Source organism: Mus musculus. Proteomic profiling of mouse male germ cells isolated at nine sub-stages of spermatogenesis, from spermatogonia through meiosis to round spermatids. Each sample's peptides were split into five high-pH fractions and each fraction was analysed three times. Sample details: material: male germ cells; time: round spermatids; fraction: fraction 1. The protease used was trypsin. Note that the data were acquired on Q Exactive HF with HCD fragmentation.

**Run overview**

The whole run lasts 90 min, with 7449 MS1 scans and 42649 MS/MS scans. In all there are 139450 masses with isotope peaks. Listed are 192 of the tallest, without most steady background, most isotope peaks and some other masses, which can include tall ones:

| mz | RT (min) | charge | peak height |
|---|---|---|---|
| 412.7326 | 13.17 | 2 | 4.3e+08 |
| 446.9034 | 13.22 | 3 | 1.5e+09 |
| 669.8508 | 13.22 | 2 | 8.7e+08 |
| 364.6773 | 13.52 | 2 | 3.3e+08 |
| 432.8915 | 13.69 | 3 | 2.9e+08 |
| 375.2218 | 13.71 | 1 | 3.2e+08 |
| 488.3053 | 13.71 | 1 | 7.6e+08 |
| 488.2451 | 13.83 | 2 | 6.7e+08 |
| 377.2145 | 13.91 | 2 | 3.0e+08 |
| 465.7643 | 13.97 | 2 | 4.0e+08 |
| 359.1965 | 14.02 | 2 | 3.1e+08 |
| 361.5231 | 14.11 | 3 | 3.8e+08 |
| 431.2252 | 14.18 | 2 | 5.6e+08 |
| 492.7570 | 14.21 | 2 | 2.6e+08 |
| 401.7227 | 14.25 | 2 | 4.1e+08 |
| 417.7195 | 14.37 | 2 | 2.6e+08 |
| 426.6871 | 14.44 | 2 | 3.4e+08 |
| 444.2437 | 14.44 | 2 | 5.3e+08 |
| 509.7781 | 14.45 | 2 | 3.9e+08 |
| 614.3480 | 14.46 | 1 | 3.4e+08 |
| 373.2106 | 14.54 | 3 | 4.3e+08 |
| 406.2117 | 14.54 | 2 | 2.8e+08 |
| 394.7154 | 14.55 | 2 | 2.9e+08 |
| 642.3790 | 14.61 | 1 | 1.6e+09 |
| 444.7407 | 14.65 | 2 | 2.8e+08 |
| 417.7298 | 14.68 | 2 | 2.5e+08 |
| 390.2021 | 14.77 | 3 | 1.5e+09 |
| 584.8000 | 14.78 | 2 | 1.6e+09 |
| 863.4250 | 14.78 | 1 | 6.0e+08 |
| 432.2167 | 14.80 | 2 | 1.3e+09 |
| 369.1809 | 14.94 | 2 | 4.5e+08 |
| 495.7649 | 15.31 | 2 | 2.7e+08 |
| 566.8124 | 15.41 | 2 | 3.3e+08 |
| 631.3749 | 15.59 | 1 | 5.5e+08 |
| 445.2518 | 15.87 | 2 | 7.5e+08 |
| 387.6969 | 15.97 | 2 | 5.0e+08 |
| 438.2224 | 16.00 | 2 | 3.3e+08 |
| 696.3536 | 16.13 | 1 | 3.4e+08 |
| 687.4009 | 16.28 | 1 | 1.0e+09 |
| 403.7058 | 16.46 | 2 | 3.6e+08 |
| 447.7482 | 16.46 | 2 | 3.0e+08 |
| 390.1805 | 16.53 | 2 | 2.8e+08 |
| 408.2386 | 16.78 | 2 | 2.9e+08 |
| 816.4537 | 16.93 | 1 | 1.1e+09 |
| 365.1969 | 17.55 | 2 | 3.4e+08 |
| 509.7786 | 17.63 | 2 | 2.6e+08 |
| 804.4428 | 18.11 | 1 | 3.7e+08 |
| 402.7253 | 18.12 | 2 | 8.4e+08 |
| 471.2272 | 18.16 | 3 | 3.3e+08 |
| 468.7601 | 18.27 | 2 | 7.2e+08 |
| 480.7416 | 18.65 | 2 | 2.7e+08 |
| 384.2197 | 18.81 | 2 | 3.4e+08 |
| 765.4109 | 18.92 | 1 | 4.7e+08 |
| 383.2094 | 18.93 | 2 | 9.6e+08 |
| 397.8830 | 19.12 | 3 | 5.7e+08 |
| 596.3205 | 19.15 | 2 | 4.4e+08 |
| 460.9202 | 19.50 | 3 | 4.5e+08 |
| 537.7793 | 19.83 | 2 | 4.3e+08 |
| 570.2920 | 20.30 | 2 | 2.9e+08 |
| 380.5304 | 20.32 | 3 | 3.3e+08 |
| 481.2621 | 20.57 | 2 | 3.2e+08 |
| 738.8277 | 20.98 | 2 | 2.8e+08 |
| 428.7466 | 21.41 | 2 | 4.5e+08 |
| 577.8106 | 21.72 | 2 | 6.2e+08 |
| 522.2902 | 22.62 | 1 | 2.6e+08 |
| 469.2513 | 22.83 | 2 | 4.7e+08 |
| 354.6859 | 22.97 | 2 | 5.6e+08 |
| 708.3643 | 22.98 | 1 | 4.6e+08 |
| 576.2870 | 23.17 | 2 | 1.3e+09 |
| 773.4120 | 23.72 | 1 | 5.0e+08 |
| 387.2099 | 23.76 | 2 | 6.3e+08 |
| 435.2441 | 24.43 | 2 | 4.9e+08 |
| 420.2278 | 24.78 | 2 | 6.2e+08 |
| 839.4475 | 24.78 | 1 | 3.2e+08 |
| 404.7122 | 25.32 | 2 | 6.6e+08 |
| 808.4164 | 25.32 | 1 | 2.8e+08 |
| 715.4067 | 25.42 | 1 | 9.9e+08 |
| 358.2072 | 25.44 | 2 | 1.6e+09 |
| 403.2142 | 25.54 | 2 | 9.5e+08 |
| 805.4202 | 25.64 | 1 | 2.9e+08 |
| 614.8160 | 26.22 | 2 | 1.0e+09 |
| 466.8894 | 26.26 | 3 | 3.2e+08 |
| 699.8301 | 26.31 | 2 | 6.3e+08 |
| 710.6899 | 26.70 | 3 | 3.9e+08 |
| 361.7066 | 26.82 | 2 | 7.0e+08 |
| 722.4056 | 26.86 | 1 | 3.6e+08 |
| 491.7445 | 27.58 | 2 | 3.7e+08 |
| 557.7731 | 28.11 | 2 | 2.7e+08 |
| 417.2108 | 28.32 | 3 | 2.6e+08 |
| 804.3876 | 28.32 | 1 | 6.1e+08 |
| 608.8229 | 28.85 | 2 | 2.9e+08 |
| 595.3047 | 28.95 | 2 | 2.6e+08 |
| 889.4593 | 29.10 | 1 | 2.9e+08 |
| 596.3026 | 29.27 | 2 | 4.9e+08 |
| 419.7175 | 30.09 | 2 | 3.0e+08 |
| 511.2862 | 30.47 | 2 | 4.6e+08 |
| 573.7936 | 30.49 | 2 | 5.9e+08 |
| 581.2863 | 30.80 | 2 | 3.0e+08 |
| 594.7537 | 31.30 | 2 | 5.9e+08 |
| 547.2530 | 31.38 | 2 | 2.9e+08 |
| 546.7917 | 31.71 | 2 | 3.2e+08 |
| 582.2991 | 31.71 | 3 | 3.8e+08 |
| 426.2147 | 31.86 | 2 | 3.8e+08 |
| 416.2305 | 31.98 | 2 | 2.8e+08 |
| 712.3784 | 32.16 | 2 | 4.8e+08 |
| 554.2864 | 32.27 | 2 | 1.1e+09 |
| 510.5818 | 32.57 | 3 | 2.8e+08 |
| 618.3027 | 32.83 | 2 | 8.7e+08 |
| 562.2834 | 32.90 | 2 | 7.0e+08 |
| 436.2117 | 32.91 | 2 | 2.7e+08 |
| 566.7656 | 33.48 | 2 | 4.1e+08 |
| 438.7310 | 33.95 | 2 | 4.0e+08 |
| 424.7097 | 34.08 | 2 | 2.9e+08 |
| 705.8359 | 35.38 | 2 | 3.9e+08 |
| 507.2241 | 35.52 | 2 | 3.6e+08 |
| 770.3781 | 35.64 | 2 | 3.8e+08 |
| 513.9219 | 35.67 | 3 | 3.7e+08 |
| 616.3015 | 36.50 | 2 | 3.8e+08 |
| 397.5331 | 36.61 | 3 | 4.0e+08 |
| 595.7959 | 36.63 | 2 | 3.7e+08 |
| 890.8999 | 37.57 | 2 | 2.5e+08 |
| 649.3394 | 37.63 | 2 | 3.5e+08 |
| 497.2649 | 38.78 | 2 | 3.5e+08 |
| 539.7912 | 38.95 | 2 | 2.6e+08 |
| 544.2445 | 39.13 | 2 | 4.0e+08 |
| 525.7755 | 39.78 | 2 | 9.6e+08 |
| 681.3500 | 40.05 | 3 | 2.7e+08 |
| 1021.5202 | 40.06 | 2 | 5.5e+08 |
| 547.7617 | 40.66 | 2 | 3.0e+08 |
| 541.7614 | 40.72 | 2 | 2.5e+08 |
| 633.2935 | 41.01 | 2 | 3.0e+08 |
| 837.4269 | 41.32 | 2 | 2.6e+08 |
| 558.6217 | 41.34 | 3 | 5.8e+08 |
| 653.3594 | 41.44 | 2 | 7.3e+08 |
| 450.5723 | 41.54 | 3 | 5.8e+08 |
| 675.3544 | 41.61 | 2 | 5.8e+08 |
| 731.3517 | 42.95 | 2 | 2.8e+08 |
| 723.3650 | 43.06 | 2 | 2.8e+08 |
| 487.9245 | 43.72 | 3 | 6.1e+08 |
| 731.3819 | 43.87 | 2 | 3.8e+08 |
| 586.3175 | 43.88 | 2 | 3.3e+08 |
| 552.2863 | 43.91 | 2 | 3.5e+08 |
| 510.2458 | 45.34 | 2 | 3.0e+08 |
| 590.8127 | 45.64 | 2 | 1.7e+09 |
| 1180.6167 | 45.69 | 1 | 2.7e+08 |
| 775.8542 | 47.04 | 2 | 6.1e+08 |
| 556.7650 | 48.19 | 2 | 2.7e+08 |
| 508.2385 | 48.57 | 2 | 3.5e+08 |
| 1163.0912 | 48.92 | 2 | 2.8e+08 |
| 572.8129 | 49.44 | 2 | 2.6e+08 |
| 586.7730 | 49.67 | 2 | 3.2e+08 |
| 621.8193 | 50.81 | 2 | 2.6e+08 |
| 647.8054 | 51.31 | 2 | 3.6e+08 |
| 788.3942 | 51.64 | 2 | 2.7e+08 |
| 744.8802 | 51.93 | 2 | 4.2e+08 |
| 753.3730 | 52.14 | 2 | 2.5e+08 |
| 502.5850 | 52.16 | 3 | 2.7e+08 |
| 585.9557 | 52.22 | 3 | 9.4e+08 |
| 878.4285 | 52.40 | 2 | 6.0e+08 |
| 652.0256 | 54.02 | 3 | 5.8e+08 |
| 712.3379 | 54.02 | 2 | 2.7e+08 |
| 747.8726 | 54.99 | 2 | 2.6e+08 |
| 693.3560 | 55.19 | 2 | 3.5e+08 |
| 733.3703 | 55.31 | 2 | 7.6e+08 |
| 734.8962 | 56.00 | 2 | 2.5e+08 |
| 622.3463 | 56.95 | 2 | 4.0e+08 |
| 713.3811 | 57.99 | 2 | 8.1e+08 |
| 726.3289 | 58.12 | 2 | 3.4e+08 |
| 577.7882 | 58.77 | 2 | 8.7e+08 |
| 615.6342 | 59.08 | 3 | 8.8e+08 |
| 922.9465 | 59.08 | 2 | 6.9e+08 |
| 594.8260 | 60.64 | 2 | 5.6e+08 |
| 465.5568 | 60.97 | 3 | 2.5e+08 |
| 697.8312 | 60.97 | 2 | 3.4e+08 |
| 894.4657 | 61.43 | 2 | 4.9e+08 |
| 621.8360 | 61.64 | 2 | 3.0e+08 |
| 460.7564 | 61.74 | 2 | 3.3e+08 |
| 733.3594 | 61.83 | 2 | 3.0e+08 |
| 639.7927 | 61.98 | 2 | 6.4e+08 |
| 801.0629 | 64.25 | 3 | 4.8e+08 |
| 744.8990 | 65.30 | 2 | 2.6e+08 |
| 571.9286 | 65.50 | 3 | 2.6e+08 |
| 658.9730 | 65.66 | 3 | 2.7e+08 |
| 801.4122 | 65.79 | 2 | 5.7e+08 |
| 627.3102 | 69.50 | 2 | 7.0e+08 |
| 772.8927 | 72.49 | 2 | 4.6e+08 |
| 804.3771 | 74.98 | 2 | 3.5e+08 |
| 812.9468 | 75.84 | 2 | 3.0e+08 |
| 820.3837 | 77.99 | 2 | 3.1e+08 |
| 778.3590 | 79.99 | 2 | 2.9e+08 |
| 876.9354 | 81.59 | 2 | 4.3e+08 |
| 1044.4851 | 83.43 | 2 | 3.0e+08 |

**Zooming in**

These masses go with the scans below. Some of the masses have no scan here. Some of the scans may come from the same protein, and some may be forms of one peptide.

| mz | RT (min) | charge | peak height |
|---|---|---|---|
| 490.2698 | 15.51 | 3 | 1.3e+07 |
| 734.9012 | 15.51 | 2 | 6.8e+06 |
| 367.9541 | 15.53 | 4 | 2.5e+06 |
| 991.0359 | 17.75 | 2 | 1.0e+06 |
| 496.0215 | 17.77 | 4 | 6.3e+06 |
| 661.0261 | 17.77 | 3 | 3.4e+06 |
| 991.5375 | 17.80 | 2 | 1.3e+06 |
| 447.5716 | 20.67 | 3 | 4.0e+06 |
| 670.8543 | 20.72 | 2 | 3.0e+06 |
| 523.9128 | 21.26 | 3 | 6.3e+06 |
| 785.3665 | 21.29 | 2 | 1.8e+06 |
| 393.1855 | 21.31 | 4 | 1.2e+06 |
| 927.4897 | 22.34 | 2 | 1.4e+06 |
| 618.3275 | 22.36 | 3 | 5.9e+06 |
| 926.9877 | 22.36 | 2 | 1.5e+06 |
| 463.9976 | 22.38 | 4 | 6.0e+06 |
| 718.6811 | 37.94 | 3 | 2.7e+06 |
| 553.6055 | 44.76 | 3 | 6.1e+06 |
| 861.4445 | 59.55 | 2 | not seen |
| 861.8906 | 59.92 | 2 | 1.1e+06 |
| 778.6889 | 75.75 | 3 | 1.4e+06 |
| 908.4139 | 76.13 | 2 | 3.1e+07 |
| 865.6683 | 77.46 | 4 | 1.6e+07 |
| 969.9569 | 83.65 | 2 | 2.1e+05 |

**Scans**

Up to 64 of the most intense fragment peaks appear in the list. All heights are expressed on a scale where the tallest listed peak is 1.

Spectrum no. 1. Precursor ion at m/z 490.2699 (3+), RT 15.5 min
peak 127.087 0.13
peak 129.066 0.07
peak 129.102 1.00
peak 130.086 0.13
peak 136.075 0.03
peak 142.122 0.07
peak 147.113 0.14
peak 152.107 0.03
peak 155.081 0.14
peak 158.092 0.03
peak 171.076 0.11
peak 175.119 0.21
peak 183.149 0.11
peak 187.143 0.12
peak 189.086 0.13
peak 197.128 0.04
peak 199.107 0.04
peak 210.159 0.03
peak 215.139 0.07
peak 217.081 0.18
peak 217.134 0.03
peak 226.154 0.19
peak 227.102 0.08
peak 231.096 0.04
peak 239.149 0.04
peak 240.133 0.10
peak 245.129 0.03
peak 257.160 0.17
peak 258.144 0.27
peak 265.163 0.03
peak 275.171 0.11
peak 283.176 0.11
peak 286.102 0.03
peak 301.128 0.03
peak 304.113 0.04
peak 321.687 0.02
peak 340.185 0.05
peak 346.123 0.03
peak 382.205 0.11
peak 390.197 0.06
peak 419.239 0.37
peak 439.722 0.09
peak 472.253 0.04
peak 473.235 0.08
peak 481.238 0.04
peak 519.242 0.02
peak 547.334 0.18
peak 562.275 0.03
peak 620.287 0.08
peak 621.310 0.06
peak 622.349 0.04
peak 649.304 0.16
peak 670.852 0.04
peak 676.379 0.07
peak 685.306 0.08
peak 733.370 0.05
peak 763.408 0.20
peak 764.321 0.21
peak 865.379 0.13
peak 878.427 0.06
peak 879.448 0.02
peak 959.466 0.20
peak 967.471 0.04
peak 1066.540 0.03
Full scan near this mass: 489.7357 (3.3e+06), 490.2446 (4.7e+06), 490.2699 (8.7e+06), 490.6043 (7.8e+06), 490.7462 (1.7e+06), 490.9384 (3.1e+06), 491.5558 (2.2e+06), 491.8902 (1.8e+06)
Peak identities: {"129.102": "y1-H2O", "130.086": "y1-NH3", "147.113": "y1", "210.159": "b2-H2O", "257.160": "y2-H2O", "258.144": "y2-NH3", "275.171": "y2", "390.197": "y3", "519.242": "y4", "620.287": "y5", "670.852": "y12²⁺", "733.370": "y6", "959.466": "y8"}
Candidate: KVGPKPELTEDQK
Certainty: 0.99
Close rivals: none close
Source protein: Centrin-1 (Cetn1, P41209)

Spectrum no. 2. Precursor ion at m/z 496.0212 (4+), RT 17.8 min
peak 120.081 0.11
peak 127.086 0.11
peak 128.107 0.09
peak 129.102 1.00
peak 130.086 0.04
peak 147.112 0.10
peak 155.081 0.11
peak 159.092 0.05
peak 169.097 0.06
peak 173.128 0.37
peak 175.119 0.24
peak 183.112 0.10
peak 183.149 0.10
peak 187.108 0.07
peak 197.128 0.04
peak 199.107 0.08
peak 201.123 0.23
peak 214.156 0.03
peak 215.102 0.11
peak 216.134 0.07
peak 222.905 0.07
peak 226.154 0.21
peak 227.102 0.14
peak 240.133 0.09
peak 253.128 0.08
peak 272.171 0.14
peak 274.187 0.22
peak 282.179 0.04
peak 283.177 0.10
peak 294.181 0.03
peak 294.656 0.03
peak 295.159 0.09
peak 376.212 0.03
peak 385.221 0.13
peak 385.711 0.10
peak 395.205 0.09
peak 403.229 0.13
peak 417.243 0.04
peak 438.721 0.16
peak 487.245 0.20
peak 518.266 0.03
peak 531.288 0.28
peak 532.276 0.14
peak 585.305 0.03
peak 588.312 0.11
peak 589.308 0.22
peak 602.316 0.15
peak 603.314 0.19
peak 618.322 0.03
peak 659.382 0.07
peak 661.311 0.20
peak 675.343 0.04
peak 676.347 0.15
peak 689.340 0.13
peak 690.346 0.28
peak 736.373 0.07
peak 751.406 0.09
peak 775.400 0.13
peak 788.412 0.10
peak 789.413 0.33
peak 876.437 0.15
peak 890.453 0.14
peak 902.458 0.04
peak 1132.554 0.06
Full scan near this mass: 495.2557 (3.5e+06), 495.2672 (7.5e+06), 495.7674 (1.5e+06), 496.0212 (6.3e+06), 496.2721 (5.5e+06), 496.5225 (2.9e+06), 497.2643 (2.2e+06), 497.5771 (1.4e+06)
Peak identities: {"175.119": "y1", "183.112": "b4-NH3²⁺", "274.187": "y2", "283.177": "GPK internal", "385.221": "y3-H2O", "385.711": "y6-NH3²⁺", "403.229": "y3", "531.288": "y4", "585.305": "y15³⁺", "589.308": "b11-NH3²⁺", "659.382": "y5", "736.373": "y12²⁺", "1132.554": "y9"}
Candidate: KVGPKPELTEDQKQEVR
Certainty: 0.99
Close rivals: none close
Source protein: Centrin-1 (Cetn1, P41209)

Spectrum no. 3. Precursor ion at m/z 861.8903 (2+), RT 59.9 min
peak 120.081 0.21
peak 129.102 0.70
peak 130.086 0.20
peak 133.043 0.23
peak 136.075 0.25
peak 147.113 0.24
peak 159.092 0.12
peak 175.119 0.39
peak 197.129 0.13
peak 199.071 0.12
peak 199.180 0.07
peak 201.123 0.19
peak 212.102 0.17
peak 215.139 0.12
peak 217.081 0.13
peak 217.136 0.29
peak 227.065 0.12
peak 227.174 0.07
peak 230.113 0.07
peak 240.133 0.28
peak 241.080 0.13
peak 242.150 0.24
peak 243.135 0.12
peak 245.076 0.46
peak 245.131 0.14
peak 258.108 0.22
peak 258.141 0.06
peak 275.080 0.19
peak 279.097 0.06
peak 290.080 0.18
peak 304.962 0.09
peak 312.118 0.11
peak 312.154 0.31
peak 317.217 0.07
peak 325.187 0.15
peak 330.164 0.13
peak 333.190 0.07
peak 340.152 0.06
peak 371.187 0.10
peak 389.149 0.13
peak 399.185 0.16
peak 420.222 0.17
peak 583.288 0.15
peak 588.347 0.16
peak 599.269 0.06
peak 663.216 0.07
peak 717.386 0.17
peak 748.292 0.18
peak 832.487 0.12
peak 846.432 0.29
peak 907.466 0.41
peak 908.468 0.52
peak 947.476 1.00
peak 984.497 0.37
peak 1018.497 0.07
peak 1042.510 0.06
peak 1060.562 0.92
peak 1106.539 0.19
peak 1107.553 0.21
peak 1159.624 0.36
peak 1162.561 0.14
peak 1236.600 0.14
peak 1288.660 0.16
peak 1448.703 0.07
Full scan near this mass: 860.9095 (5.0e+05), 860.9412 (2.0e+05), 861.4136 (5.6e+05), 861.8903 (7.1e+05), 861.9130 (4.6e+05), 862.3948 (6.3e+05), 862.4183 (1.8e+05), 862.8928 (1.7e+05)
Peak identities: {"133.043": "Imm-C(cam)", "175.119": "y1", "212.102": "ASA-H2O internal", "230.113": "ASA internal", "275.080": "b3", "389.149": "C[+57.0215]EV internal", "588.347": "y6", "663.216": "b6", "717.386": "y7", "846.432": "y8", "947.476": "y9", "1060.562": "y10", "1159.624": "y11", "1288.660": "y12", "1448.703": "y13"}
Candidate: GGC[+57.0215]C[+57.0215]EVITEEASAALR
Certainty: 0.99
Close rivals: none close
Source protein: HECT domain E3 ubiquitin protein ligase 4 (Hectd4, E9Q2E4)

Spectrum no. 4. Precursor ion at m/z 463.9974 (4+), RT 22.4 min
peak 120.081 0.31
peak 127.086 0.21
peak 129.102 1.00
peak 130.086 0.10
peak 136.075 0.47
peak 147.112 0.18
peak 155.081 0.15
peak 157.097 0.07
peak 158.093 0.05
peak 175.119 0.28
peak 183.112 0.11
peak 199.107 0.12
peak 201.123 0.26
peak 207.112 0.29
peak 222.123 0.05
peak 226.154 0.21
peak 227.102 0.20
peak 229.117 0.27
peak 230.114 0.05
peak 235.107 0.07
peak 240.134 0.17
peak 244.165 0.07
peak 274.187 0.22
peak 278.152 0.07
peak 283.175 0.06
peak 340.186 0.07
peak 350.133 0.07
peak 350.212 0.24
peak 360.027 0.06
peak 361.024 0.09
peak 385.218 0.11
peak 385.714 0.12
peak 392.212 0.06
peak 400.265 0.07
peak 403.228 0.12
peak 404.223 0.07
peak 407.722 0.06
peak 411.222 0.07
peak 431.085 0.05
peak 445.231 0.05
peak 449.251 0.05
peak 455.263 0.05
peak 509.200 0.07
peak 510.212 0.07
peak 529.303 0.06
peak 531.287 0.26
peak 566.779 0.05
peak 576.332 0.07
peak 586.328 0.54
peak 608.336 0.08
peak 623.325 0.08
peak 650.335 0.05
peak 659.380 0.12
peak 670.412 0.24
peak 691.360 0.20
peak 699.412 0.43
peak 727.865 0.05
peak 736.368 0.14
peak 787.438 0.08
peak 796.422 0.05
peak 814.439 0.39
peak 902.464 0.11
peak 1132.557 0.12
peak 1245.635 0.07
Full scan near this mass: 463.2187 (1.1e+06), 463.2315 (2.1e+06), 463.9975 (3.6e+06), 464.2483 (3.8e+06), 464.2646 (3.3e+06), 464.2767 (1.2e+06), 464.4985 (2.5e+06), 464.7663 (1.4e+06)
Against scan 2, this peptide measures about 128.10 Da lighter. Shared peaks include that scan's y1, y2, y3, y4, y5, y9 and y12²⁺.
Peak identities: {"129.102": "a2", "157.097": "b2", "158.093": "y1-NH3", "175.119": "y1", "183.112": "b4-NH3²⁺", "226.154": "a3", "274.187": "y2", "283.175": "GPK internal", "340.186": "PEL internal", "385.218": "y3-H2O", "385.714": "y6-NH3²⁺", "403.228": "y3", "531.287": "y4", "566.779": "y9²⁺", "608.336": "b6", "623.325": "y10²⁺", "659.380": "y5", "727.865": "y12-NH3²⁺", "736.368": "y12²⁺", "787.438": "y6", "902.464": "y7", "1132.557": "y9", "1245.635": "y10"}
Candidate: VGPKPELTEDQKQEVR
Certainty: 0.99
Close rivals: none close
Source protein: Centrin-1 (Cetn1, P41209)

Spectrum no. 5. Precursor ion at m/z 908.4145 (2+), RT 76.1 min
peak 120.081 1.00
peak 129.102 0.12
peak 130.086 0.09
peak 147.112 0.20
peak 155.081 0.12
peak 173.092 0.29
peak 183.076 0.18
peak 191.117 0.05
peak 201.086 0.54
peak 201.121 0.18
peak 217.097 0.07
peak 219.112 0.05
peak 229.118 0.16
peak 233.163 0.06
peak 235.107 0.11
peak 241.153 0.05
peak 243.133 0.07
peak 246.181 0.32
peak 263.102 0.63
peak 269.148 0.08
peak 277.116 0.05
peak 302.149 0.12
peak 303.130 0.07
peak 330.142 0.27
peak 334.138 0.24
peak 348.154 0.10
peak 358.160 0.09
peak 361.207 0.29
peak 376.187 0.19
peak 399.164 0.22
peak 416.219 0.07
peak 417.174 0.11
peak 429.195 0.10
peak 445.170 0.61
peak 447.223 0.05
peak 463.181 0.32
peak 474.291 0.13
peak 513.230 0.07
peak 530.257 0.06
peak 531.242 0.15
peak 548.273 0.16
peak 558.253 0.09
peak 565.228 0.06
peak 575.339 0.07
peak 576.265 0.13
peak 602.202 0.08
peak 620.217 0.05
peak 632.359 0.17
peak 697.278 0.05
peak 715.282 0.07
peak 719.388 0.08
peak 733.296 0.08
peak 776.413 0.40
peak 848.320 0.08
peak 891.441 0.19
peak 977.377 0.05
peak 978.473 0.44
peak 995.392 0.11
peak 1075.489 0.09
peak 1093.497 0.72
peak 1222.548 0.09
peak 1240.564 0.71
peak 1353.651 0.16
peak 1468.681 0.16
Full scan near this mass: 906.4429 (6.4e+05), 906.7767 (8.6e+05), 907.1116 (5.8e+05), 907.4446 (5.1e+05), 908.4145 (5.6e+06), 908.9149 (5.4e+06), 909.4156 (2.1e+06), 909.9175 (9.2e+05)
Peak identities: {"120.081": "Imm-F", "129.102": "y1-H2O", "130.086": "y1-NH3", "147.112": "y1", "173.092": "a2", "183.076": "b2-H2O", "191.117": "AF-CO internal", "201.086": "b2", "201.121": "DL-CO internal", "219.112": "AF internal", "229.118": "DL internal", "235.107": "FD-CO internal", "246.181": "y2", "263.102": "FD internal", "303.130": "GSGT internal", "330.142": "b3-H2O", "334.138": "AFD internal", "348.154": "b3", "361.207": "y3", "376.187": "FDL internal", "445.170": "b4-H2O", "447.223": "AFDL internal", "463.181": "b4", "474.291": "y4", "548.273": "a5", "558.253": "b5-H2O", "575.339": "y5", "576.265": "b5", "632.359": "y6", "719.388": "y7", "776.413": "y8", "891.441": "y9", "978.473": "y10", "1075.489": "y11-H2O", "1093.497": "y11", "1222.548": "y12-H2O", "1240.564": "y12", "1353.651": "y13", "1468.681": "y14"}
Candidate: EAFDLFDSDGSGTIDVK
Certainty: 0.99
Close rivals: none close
Source protein: Centrin-1 (Cetn1, P41209)

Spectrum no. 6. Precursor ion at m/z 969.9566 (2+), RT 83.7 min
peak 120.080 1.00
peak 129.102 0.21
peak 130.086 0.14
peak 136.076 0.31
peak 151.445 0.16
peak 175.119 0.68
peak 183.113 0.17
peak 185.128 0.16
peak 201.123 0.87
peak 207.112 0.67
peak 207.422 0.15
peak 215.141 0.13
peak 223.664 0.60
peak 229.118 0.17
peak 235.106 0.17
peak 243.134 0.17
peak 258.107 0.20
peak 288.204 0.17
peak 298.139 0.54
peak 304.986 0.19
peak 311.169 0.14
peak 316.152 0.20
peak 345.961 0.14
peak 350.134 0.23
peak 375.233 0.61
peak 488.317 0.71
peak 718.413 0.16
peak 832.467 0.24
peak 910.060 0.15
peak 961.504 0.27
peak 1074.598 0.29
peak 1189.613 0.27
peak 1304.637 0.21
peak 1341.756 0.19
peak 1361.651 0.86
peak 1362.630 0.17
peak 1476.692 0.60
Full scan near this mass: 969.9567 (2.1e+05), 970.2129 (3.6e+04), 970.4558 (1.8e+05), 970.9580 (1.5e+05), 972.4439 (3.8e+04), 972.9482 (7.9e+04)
Peak identities: {"120.080": "Imm-F", "175.119": "y1", "201.123": "a2", "207.112": "SF-CO internal", "229.118": "b2", "235.106": "SF internal", "243.134": "LE internal", "288.204": "y2", "298.139": "b3-H2O", "316.152": "b3", "350.134": "SFD internal", "375.233": "y3", "488.317": "y4", "832.467": "y7", "961.504": "y8", "1074.598": "y9", "1189.613": "y10", "1304.637": "y11", "1361.651": "y12", "1476.692": "y13"}
Candidate: EVSFDGN[+0.9840]DLENMVLSLR
Certainty: 0.99
Close rivals: none close
Source protein: HECT domain E3 ubiquitin protein ligase 4 (Hectd4, E9Q2E4)

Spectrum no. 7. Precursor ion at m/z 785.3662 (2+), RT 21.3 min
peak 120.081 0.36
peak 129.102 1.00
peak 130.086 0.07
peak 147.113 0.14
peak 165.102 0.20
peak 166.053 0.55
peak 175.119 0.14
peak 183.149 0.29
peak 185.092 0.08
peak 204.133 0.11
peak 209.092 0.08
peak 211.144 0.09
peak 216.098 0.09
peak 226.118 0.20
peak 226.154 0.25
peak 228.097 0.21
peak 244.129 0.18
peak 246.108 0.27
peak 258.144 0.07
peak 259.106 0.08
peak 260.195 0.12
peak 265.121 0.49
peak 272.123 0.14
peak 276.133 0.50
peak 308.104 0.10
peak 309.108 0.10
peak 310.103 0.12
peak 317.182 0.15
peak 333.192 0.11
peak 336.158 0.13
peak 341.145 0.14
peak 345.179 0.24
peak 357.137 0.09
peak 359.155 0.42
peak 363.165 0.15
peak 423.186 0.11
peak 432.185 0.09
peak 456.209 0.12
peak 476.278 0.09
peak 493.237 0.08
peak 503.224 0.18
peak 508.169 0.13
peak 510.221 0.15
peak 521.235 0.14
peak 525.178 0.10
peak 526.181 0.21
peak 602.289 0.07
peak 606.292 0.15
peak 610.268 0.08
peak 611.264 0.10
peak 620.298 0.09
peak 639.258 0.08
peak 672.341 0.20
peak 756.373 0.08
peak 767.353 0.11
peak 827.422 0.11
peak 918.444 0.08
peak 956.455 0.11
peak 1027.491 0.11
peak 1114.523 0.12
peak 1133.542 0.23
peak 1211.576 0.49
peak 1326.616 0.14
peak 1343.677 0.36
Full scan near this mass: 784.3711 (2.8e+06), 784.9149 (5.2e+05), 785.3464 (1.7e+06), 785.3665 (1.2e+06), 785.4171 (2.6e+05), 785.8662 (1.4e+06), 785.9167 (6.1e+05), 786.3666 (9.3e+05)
Peak identities: {"129.102": "y1-H2O", "130.086": "y1-NH3", "147.113": "y1", "226.118": "b2-H2O", "244.129": "b2", "272.123": "AEA internal", "333.192": "y2", "341.145": "b3-H2O", "359.155": "b3", "456.209": "b4", "606.292": "y11²⁺", "610.268": "b12-H2O²⁺", "756.373": "y6", "827.422": "y7", "956.455": "y8", "1027.491": "y9", "1114.523": "y10", "1211.576": "y11", "1326.616": "y12"}
Candidate: DKDPSAEAANTHWK
Certainty: 0.99
Close rivals: none close
Source protein: Rab3 GTPase-activating protein non-catalytic subunit (Rab3gap2, Q8BMG7)

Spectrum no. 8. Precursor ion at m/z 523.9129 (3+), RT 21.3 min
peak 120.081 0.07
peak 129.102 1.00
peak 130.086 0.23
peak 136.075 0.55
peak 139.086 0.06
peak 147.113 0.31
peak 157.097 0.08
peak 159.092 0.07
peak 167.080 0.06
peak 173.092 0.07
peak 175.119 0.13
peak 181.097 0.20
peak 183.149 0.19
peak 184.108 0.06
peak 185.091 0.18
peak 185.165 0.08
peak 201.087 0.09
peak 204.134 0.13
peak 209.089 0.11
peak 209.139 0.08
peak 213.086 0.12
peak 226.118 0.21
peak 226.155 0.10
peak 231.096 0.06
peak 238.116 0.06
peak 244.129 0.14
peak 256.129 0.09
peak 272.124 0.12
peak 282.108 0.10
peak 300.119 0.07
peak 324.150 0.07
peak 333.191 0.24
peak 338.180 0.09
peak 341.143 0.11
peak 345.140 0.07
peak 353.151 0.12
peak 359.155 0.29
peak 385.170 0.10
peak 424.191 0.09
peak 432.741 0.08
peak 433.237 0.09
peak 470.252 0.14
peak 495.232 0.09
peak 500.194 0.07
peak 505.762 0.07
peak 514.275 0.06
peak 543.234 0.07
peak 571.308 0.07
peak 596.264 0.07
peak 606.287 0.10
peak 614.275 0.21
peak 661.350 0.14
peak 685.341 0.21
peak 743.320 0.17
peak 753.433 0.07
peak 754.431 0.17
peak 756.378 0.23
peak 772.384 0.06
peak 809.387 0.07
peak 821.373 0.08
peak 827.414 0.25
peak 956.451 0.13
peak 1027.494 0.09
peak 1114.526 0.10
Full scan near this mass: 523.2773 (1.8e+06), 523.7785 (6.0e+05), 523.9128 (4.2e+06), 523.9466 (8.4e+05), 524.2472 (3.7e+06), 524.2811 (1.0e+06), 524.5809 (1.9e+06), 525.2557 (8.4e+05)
The same neutral mass as scan 7, at another charge and at about the same time. Shared peaks include that scan's y1, y2, y6, y7, y8, y9, y10 and y11²⁺.
Peak identities: {"129.102": "y1-H2O", "130.086": "y1-NH3", "147.113": "y1", "159.092": "Imm-W", "226.118": "b2-H2O", "244.129": "b2", "256.129": "PSA internal", "272.124": "b5²⁺", "282.108": "DPS-H2O internal", "300.119": "DPS internal", "333.191": "y2", "341.143": "b3-H2O", "359.155": "b3", "385.170": "PSAE internal", "424.191": "ANTH internal", "470.252": "y3", "596.264": "b6-H2O", "606.287": "y11²⁺", "614.275": "b6", "685.341": "y5", "743.320": "b7", "756.378": "y6", "827.414": "y7", "956.451": "y8", "1027.494": "y9", "1114.526": "y10"}
Candidate: DKDPSAEAANTHWK
Certainty: 0.99
Close rivals: none close
Source protein: Rab3 GTPase-activating protein non-catalytic subunit (Rab3gap2, Q8BMG7)

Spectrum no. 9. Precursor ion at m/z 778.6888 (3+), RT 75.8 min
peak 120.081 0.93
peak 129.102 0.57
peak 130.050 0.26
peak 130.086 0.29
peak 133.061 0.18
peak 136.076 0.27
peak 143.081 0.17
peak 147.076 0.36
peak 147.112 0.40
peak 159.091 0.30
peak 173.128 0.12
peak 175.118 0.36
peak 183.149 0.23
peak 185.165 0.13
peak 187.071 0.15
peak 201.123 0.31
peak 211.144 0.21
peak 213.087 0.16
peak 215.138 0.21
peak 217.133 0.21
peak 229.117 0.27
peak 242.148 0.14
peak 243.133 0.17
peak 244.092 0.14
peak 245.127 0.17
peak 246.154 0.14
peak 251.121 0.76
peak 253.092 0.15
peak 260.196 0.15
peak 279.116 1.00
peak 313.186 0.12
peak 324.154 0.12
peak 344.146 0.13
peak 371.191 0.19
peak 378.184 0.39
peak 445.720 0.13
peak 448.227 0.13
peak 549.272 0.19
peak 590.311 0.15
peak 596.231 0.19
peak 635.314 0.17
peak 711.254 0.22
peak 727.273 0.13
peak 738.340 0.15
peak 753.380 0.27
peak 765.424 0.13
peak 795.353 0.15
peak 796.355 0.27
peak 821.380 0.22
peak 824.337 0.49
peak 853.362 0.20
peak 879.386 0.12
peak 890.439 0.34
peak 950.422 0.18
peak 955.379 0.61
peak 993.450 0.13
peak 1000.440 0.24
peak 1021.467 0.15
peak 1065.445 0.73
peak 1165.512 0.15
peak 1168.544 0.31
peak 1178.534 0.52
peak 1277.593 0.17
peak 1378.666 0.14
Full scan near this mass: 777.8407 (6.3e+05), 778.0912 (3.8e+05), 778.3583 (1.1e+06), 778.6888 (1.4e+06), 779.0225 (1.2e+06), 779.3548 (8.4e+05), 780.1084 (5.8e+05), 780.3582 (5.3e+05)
Peak identities: {"120.081": "Imm-F", "129.102": "y1-H2O", "130.086": "y1-NH3", "136.076": "Imm-Y", "147.112": "y1", "201.123": "a2", "229.117": "b2", "260.196": "y2", "344.146": "b3", "445.720": "y7²⁺", "590.311": "y5", "596.231": "b5", "711.254": "b6", "753.380": "y6", "824.337": "b7", "890.439": "y7", "955.379": "b8", "1021.467": "y8", "1165.512": "b10", "1168.544": "y9", "1378.666": "y11"}
Candidate: VEDHDDLMPIFMHYDNTLK selected as M+1
Certainty: 0.99
Close rivals: none close
Source protein: Cilia- and flagella-associated protein 61 (Cfap61, Q8CEL2)

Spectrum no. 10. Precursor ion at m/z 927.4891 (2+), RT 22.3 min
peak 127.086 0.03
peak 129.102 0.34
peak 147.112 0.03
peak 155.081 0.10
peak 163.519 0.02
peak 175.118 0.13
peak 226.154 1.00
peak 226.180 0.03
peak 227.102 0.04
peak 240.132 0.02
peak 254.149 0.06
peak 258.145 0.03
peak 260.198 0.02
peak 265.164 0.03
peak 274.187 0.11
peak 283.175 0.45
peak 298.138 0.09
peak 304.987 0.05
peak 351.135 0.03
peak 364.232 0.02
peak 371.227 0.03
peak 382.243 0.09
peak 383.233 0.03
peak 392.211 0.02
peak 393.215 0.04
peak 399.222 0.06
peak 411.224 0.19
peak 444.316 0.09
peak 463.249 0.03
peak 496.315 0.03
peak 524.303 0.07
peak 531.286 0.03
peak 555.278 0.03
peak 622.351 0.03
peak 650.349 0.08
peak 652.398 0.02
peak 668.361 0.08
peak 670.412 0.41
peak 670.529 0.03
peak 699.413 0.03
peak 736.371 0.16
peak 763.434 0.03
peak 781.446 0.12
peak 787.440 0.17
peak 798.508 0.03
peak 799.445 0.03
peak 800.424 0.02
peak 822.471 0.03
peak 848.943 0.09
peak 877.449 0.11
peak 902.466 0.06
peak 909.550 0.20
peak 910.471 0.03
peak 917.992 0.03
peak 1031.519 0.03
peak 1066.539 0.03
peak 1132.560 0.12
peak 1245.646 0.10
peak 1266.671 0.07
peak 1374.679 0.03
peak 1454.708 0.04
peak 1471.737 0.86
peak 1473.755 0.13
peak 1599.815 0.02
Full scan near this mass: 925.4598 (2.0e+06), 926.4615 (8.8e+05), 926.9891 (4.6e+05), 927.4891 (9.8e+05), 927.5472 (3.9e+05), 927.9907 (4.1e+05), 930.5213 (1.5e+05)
Peak identities: {"127.086": "GP-CO internal", "129.102": "a2", "155.081": "GP internal", "175.118": "y1", "226.154": "a3", "227.102": "PE internal", "254.149": "b3", "274.187": "y2", "283.175": "GPK internal", "364.232": "b4-H2O", "382.243": "b4", "531.286": "y4", "736.371": "y12²⁺", "787.440": "y6", "800.424": "y13²⁺", "822.471": "b8", "848.943": "y14²⁺", "877.449": "y15²⁺", "902.466": "y7", "917.992": "precursor-H2O²⁺", "1031.519": "y8", "1066.539": "b10", "1132.560": "y9", "1245.646": "y10", "1374.679": "y11", "1454.708": "y12-NH3", "1471.737": "y12", "1599.815": "y13"}
Candidate: VGPKPELTEDQKQEVR selected as M+1
Certainty: 0.99
Close rivals: none close
Source protein: Centrin-1 (Cetn1, P41209)

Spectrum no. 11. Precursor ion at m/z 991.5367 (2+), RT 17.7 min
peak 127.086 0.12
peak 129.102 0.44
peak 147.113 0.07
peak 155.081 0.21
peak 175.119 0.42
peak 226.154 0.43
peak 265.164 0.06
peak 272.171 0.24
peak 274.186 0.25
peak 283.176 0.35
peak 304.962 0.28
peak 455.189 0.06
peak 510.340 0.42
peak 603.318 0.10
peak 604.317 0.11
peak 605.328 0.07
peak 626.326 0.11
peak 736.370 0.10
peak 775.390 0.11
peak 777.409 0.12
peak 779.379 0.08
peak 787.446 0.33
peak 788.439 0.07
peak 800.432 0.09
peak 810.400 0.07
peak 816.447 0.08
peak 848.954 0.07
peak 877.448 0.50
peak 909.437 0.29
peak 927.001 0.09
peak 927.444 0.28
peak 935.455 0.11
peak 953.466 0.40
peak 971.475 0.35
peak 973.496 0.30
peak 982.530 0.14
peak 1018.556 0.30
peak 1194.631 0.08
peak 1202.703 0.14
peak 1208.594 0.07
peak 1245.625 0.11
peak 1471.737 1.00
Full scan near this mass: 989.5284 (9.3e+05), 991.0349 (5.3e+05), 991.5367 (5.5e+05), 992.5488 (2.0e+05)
Peak identities: {"175.119": "y1", "274.186": "y2", "283.176": "GPK internal", "510.340": "b5", "736.370": "y12²⁺", "787.446": "y6", "800.432": "y13²⁺", "848.954": "y14²⁺", "877.448": "y15²⁺", "927.001": "y16²⁺", "982.530": "precursor-NH3²⁺", "1194.631": "b11", "1245.625": "y10", "1471.737": "y12"}
Candidate: KVGPKPELTEDQKQEVR selected as M+1
Certainty: 0.99
Close rivals: none close
Source protein: Centrin-1 (Cetn1, P41209)

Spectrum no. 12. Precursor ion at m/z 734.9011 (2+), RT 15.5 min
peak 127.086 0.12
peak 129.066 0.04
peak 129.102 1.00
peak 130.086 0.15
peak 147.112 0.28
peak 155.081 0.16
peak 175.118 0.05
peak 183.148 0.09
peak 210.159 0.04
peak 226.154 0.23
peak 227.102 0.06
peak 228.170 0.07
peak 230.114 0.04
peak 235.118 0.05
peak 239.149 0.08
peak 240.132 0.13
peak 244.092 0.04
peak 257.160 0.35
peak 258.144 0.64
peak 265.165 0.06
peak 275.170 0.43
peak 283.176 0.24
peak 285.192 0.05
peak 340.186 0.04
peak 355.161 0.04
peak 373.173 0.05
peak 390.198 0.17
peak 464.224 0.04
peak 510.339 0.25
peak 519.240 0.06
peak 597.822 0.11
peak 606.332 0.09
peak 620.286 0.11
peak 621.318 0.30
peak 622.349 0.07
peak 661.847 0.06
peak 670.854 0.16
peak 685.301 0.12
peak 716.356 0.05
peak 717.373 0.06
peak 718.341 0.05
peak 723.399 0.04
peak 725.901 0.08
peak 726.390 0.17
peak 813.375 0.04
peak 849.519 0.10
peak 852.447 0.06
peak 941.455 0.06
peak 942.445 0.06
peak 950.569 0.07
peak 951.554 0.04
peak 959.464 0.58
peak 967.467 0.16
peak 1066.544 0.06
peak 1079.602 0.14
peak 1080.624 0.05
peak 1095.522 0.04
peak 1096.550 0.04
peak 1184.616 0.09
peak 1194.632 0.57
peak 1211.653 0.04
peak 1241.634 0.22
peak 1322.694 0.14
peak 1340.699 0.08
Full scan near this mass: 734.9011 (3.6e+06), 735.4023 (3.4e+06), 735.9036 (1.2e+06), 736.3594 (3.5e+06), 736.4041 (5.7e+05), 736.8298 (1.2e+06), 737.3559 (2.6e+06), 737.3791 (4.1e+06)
Same neutral mass as scan 1, at another charge and at about the same time. Shared peaks include that scan's y1, y2, y3, y4, y5, y8 and y12²⁺.
Peak identities: {"127.086": "GP-CO internal", "129.102": "y1-H2O", "130.086": "y1-NH3", "147.112": "y1", "155.081": "GP internal", "210.159": "b2-H2O", "226.154": "PK internal", "227.102": "PE internal", "228.170": "b2", "244.092": "DQ internal", "257.160": "y2-H2O", "258.144": "y2-NH3", "275.170": "y2", "283.176": "GPK internal", "285.192": "b3", "340.186": "PEL internal", "373.173": "y3-NH3", "390.198": "y3", "510.339": "b5", "519.240": "y4", "597.822": "b11²⁺", "620.286": "y5", "621.318": "y11²⁺", "661.847": "b12²⁺", "670.854": "y12²⁺", "685.301": "PELTED internal", "725.901": "precursor-H2O²⁺", "726.390": "precursor-NH3²⁺", "849.519": "b8", "941.455": "y8-H2O", "942.445": "y8-NH3", "950.569": "b9", "959.464": "y8", "1079.602": "b10", "1184.616": "y10", "1194.632": "b11", "1241.634": "y11", "1322.694": "b12", "1340.699": "y12"}
Candidate: KVGPKPELTEDQK
Certainty: 0.99
Close rivals: none close
Source protein: Centrin-1 (Cetn1, P41209)

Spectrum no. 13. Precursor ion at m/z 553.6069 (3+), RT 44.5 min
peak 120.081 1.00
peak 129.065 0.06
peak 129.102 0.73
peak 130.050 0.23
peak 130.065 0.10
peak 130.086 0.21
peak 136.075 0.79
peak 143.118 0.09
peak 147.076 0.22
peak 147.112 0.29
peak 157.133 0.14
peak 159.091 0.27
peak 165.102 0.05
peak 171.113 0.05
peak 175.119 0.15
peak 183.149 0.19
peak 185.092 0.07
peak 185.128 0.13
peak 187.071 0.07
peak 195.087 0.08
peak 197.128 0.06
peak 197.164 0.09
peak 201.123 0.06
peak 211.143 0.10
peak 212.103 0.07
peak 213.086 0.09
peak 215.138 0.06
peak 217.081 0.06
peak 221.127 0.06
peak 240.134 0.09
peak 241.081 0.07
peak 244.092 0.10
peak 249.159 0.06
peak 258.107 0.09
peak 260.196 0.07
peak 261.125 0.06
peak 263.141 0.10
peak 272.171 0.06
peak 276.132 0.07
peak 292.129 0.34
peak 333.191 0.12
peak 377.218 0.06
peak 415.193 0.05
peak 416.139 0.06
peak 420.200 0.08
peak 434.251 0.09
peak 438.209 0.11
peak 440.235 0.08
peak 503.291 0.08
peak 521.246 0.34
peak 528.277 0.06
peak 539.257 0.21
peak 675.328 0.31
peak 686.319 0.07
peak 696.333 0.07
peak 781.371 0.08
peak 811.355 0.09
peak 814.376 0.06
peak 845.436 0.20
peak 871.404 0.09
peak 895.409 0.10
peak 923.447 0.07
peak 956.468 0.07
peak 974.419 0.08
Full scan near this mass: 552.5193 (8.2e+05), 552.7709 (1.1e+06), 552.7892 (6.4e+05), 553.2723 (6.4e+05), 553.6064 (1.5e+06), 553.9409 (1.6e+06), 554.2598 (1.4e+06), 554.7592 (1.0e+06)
Peak identities: {"120.081": "Imm-F", "129.102": "y1-H2O", "130.086": "y1-NH3", "147.112": "y1", "195.087": "b2", "260.196": "y2", "261.125": "b6-H2O²⁺", "416.139": "GDDQ internal", "420.200": "b5-H2O", "438.209": "b5", "521.246": "b6-H2O", "539.257": "b6", "675.328": "y6", "686.319": "b7", "814.376": "b8", "845.436": "y8", "871.404": "b9", "956.468": "y9-NH3"}
Candidate: HGGSVTFQGIGDDQIK
Certainty: 0.99
Close rivals: none close
Source protein: Testis specific basic protein (Tsbp1, Q3V0M8)

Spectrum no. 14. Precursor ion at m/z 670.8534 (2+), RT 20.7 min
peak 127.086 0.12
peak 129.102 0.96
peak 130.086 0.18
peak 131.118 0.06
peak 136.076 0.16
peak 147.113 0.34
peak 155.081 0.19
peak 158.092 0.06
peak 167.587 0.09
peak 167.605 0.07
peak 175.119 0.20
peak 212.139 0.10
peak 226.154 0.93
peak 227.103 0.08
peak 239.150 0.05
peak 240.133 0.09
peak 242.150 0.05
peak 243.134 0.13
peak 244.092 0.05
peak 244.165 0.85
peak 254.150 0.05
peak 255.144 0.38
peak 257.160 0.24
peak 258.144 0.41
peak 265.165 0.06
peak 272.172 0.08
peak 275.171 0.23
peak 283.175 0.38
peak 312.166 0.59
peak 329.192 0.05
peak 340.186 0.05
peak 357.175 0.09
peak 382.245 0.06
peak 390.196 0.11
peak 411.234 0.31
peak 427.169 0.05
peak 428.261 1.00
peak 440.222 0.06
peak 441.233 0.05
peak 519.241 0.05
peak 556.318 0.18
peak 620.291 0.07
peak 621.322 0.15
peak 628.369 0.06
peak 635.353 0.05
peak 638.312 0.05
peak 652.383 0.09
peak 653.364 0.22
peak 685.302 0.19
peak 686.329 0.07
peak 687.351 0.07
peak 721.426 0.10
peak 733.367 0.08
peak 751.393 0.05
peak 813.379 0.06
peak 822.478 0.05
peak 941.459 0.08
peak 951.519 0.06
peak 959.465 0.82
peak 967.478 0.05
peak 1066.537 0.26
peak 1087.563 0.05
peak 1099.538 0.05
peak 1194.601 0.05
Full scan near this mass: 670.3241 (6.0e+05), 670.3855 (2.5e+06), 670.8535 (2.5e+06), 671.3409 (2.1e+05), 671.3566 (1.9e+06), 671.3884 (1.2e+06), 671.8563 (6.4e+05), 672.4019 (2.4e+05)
Against scan 12, the neutral mass is about 128.10 Da lighter. The peaks in common include scan 12's y1, y2, y3, y4, y5, y8 and y11²⁺. Moved by the same mass: scan 12's b5 to 382.245 (b4 here), b8 to 721.426 (b7 here), b9 to 822.478 (b8 here), b10 to 951.519 (b9 here), b11 to 1066.537 (b10 here).
Peak identities: {"127.086": "GP-CO internal", "129.102": "a2", "130.086": "y1-NH3", "147.113": "y1", "155.081": "GP internal", "226.154": "a3", "227.103": "PE internal", "243.134": "EL internal", "244.092": "DQ internal", "254.150": "b3", "257.160": "y2-H2O", "258.144": "y2-NH3", "275.171": "y2", "283.175": "GPK internal", "340.186": "PEL internal", "382.245": "b4", "390.196": "y3", "441.233": "PELT internal", "519.241": "y4", "620.291": "y5", "621.322": "y11²⁺", "685.302": "PELTED internal", "721.426": "b7", "733.367": "y6", "822.478": "b8", "941.459": "y8-H2O", "951.519": "b9", "959.465": "y8", "1066.537": "b10", "1087.563": "y9", "1194.601": "b11"}
Candidate: VGPKPELTEDQK
Certainty: 0.99
Close rivals: none close
Source protein: Centrin-1 (Cetn1, P41209)

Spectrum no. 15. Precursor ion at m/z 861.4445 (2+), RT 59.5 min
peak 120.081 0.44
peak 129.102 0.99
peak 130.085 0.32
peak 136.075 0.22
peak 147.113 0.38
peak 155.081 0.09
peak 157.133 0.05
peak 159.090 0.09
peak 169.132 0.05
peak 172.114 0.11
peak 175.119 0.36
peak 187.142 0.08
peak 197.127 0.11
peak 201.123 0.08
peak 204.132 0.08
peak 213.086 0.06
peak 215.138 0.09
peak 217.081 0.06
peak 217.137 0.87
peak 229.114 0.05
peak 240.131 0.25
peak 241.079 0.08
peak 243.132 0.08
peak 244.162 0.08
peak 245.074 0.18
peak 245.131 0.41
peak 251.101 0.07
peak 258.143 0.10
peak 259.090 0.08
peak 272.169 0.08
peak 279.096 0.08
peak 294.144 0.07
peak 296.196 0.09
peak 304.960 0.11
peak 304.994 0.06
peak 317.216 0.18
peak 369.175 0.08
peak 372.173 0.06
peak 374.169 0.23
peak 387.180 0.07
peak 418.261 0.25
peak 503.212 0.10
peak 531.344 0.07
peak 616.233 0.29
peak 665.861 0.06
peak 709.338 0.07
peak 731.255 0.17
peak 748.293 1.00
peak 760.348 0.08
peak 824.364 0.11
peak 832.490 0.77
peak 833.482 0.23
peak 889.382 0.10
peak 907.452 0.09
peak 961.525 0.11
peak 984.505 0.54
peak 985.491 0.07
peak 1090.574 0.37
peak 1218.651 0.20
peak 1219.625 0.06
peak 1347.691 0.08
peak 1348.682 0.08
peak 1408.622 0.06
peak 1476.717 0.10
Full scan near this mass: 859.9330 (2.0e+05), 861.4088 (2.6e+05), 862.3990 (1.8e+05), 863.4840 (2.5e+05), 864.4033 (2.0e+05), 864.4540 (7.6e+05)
Peak identities: {"120.081": "Imm-F", "129.102": "y1-H2O", "130.085": "y1-NH3", "147.113": "y1", "155.081": "PG internal", "187.142": "LT-CO internal", "197.127": "LT-H2O internal", "215.138": "LT internal", "217.137": "a2", "240.131": "EK-H2O internal", "241.079": "EE-H2O internal", "243.132": "LE internal", "245.131": "b2", "258.143": "EK internal", "259.090": "EE internal", "317.216": "y3", "369.175": "EEK-H2O internal", "372.173": "LEE internal", "374.169": "b3", "387.180": "EEK internal", "418.261": "y4", "503.212": "b4", "531.344": "y5", "665.861": "y12-NH3²⁺", "760.348": "b6", "832.490": "y8", "889.382": "b7", "961.525": "y9", "1090.574": "y10", "1218.651": "y11", "1347.691": "y12", "1476.717": "y13"}
Candidate: MLEEKEEPGFLTGLK selected as M+1
Certainty: 0.99
Close rivals: none close
Source protein: HECT domain E3 ubiquitin protein ligase 4 (Hectd4, E9Q2E4)

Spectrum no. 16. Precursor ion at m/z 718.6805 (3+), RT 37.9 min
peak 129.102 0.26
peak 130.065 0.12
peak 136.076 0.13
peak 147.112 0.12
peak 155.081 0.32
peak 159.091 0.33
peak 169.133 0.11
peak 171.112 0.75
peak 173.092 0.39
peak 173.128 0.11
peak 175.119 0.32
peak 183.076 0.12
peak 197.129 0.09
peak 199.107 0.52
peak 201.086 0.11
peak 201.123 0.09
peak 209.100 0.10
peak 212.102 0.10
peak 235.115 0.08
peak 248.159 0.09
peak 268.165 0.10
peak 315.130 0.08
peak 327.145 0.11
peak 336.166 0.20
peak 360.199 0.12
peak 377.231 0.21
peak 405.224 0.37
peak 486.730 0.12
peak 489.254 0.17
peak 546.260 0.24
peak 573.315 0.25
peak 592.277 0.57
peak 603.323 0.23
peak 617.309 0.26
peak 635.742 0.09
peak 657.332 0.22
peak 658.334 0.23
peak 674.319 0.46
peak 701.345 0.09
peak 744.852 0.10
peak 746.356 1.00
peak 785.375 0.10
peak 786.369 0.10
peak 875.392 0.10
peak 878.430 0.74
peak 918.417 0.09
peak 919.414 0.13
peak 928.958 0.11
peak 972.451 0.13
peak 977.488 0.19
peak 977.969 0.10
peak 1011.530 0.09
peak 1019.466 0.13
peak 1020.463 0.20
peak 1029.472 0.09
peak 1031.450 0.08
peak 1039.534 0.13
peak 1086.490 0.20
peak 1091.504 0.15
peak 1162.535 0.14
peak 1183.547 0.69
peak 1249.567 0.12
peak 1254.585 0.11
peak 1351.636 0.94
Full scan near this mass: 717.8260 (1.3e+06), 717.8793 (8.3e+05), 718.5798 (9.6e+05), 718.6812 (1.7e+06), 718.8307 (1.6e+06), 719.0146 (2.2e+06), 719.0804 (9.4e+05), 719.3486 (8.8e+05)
Peak identities: {"155.081": "PG internal", "159.091": "Imm-W", "169.133": "PV-CO internal", "171.112": "VA internal", "173.092": "a2", "175.119": "y1", "183.076": "b2-H2O", "197.129": "PV internal", "199.107": "PT internal", "201.086": "b2", "212.102": "PGG internal", "268.165": "PVA internal", "405.224": "PVAH internal", "486.730": "y7²⁺", "489.254": "y3", "573.315": "PVAHPA internal", "592.277": "y10²⁺", "603.323": "PTPVAH internal", "617.309": "y4", "744.852": "y13²⁺", "746.356": "y5", "875.392": "y6", "878.430": "y16²⁺", "928.958": "y17²⁺", "972.451": "y7", "977.488": "y18²⁺", "1029.472": "y8", "1086.490": "y9", "1183.547": "y10", "1254.585": "y11", "1351.636": "y12"}
Candidate: EAPTPVAHPAPGGPEEQWQR
Certainty: 0.99
Close rivals: none close
Source protein: Zinc finger protein 512B (Zfp512b, B7ZCR6)

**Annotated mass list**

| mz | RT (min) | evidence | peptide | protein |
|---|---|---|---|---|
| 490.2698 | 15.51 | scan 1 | KVGPKPELTEDQK | Cetn1 |
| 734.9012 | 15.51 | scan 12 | KVGPKPELTEDQK | Cetn1 |
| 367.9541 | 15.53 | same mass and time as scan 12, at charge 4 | KVGPKPELTEDQK | Cetn1 |
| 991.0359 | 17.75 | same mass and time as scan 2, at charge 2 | KVGPKPELTEDQKQEVR | Cetn1 |
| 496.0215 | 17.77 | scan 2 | KVGPKPELTEDQKQEVR | Cetn1 |
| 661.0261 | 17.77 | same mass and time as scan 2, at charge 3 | KVGPKPELTEDQKQEVR | Cetn1 |
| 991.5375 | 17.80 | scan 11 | KVGPKPELTEDQKQEVR selected as M+1 | Cetn1 |
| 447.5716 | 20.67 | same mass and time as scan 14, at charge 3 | VGPKPELTEDQK | Cetn1 |
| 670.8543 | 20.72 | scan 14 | VGPKPELTEDQK | Cetn1 |
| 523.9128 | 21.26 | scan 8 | DKDPSAEAANTHWK | Rab3gap2 |
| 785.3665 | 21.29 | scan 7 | DKDPSAEAANTHWK | Rab3gap2 |
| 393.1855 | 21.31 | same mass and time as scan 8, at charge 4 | DKDPSAEAANTHWK | Rab3gap2 |
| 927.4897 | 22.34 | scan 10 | VGPKPELTEDQKQEVR selected as M+1 | Cetn1 |
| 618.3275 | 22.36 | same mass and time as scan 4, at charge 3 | VGPKPELTEDQKQEVR | Cetn1 |
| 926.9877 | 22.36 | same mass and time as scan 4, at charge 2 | VGPKPELTEDQKQEVR | Cetn1 |
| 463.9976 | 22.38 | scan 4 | VGPKPELTEDQKQEVR | Cetn1 |
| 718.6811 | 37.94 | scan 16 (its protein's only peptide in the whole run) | EAPTPVAHPAPGGPEEQWQR | Zfp512b (rests on one peptide) |
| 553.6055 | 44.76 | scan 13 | HGGSVTFQGIGDDQIK | Tsbp1 |
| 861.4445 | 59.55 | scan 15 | MLEEKEEPGFLTGLK selected as M+1 | Hectd4 |
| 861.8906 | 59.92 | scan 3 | GGC[+57.0215]C[+57.0215]EVITEEASAALR | Hectd4 |
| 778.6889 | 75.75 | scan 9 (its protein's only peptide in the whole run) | VEDHDDLMPIFMHYDNTLK selected as M+1 | Cfap61 (rests on one peptide) |
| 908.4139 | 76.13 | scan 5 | EAFDLFDSDGSGTIDVK | Cetn1 |
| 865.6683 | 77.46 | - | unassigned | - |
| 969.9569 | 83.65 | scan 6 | EVSFDGN[+0.9840]DLENMVLSLR | Hectd4 |

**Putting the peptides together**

- Scans 1, 2, 4, 5, 10, 11, 12 and 14: 5 peptides of Centrin-1 (Cetn1, P41209). These scans cover residues 18-51 of its 172 residues.
- Scans 3, 6 and 15: 3 peptides of HECT domain E3 ubiquitin protein ligase 4 (Hectd4, E9Q2E4). These scans cover residues 1045-1059, 1431-1447 and 2001-2016 of its 4418 residues.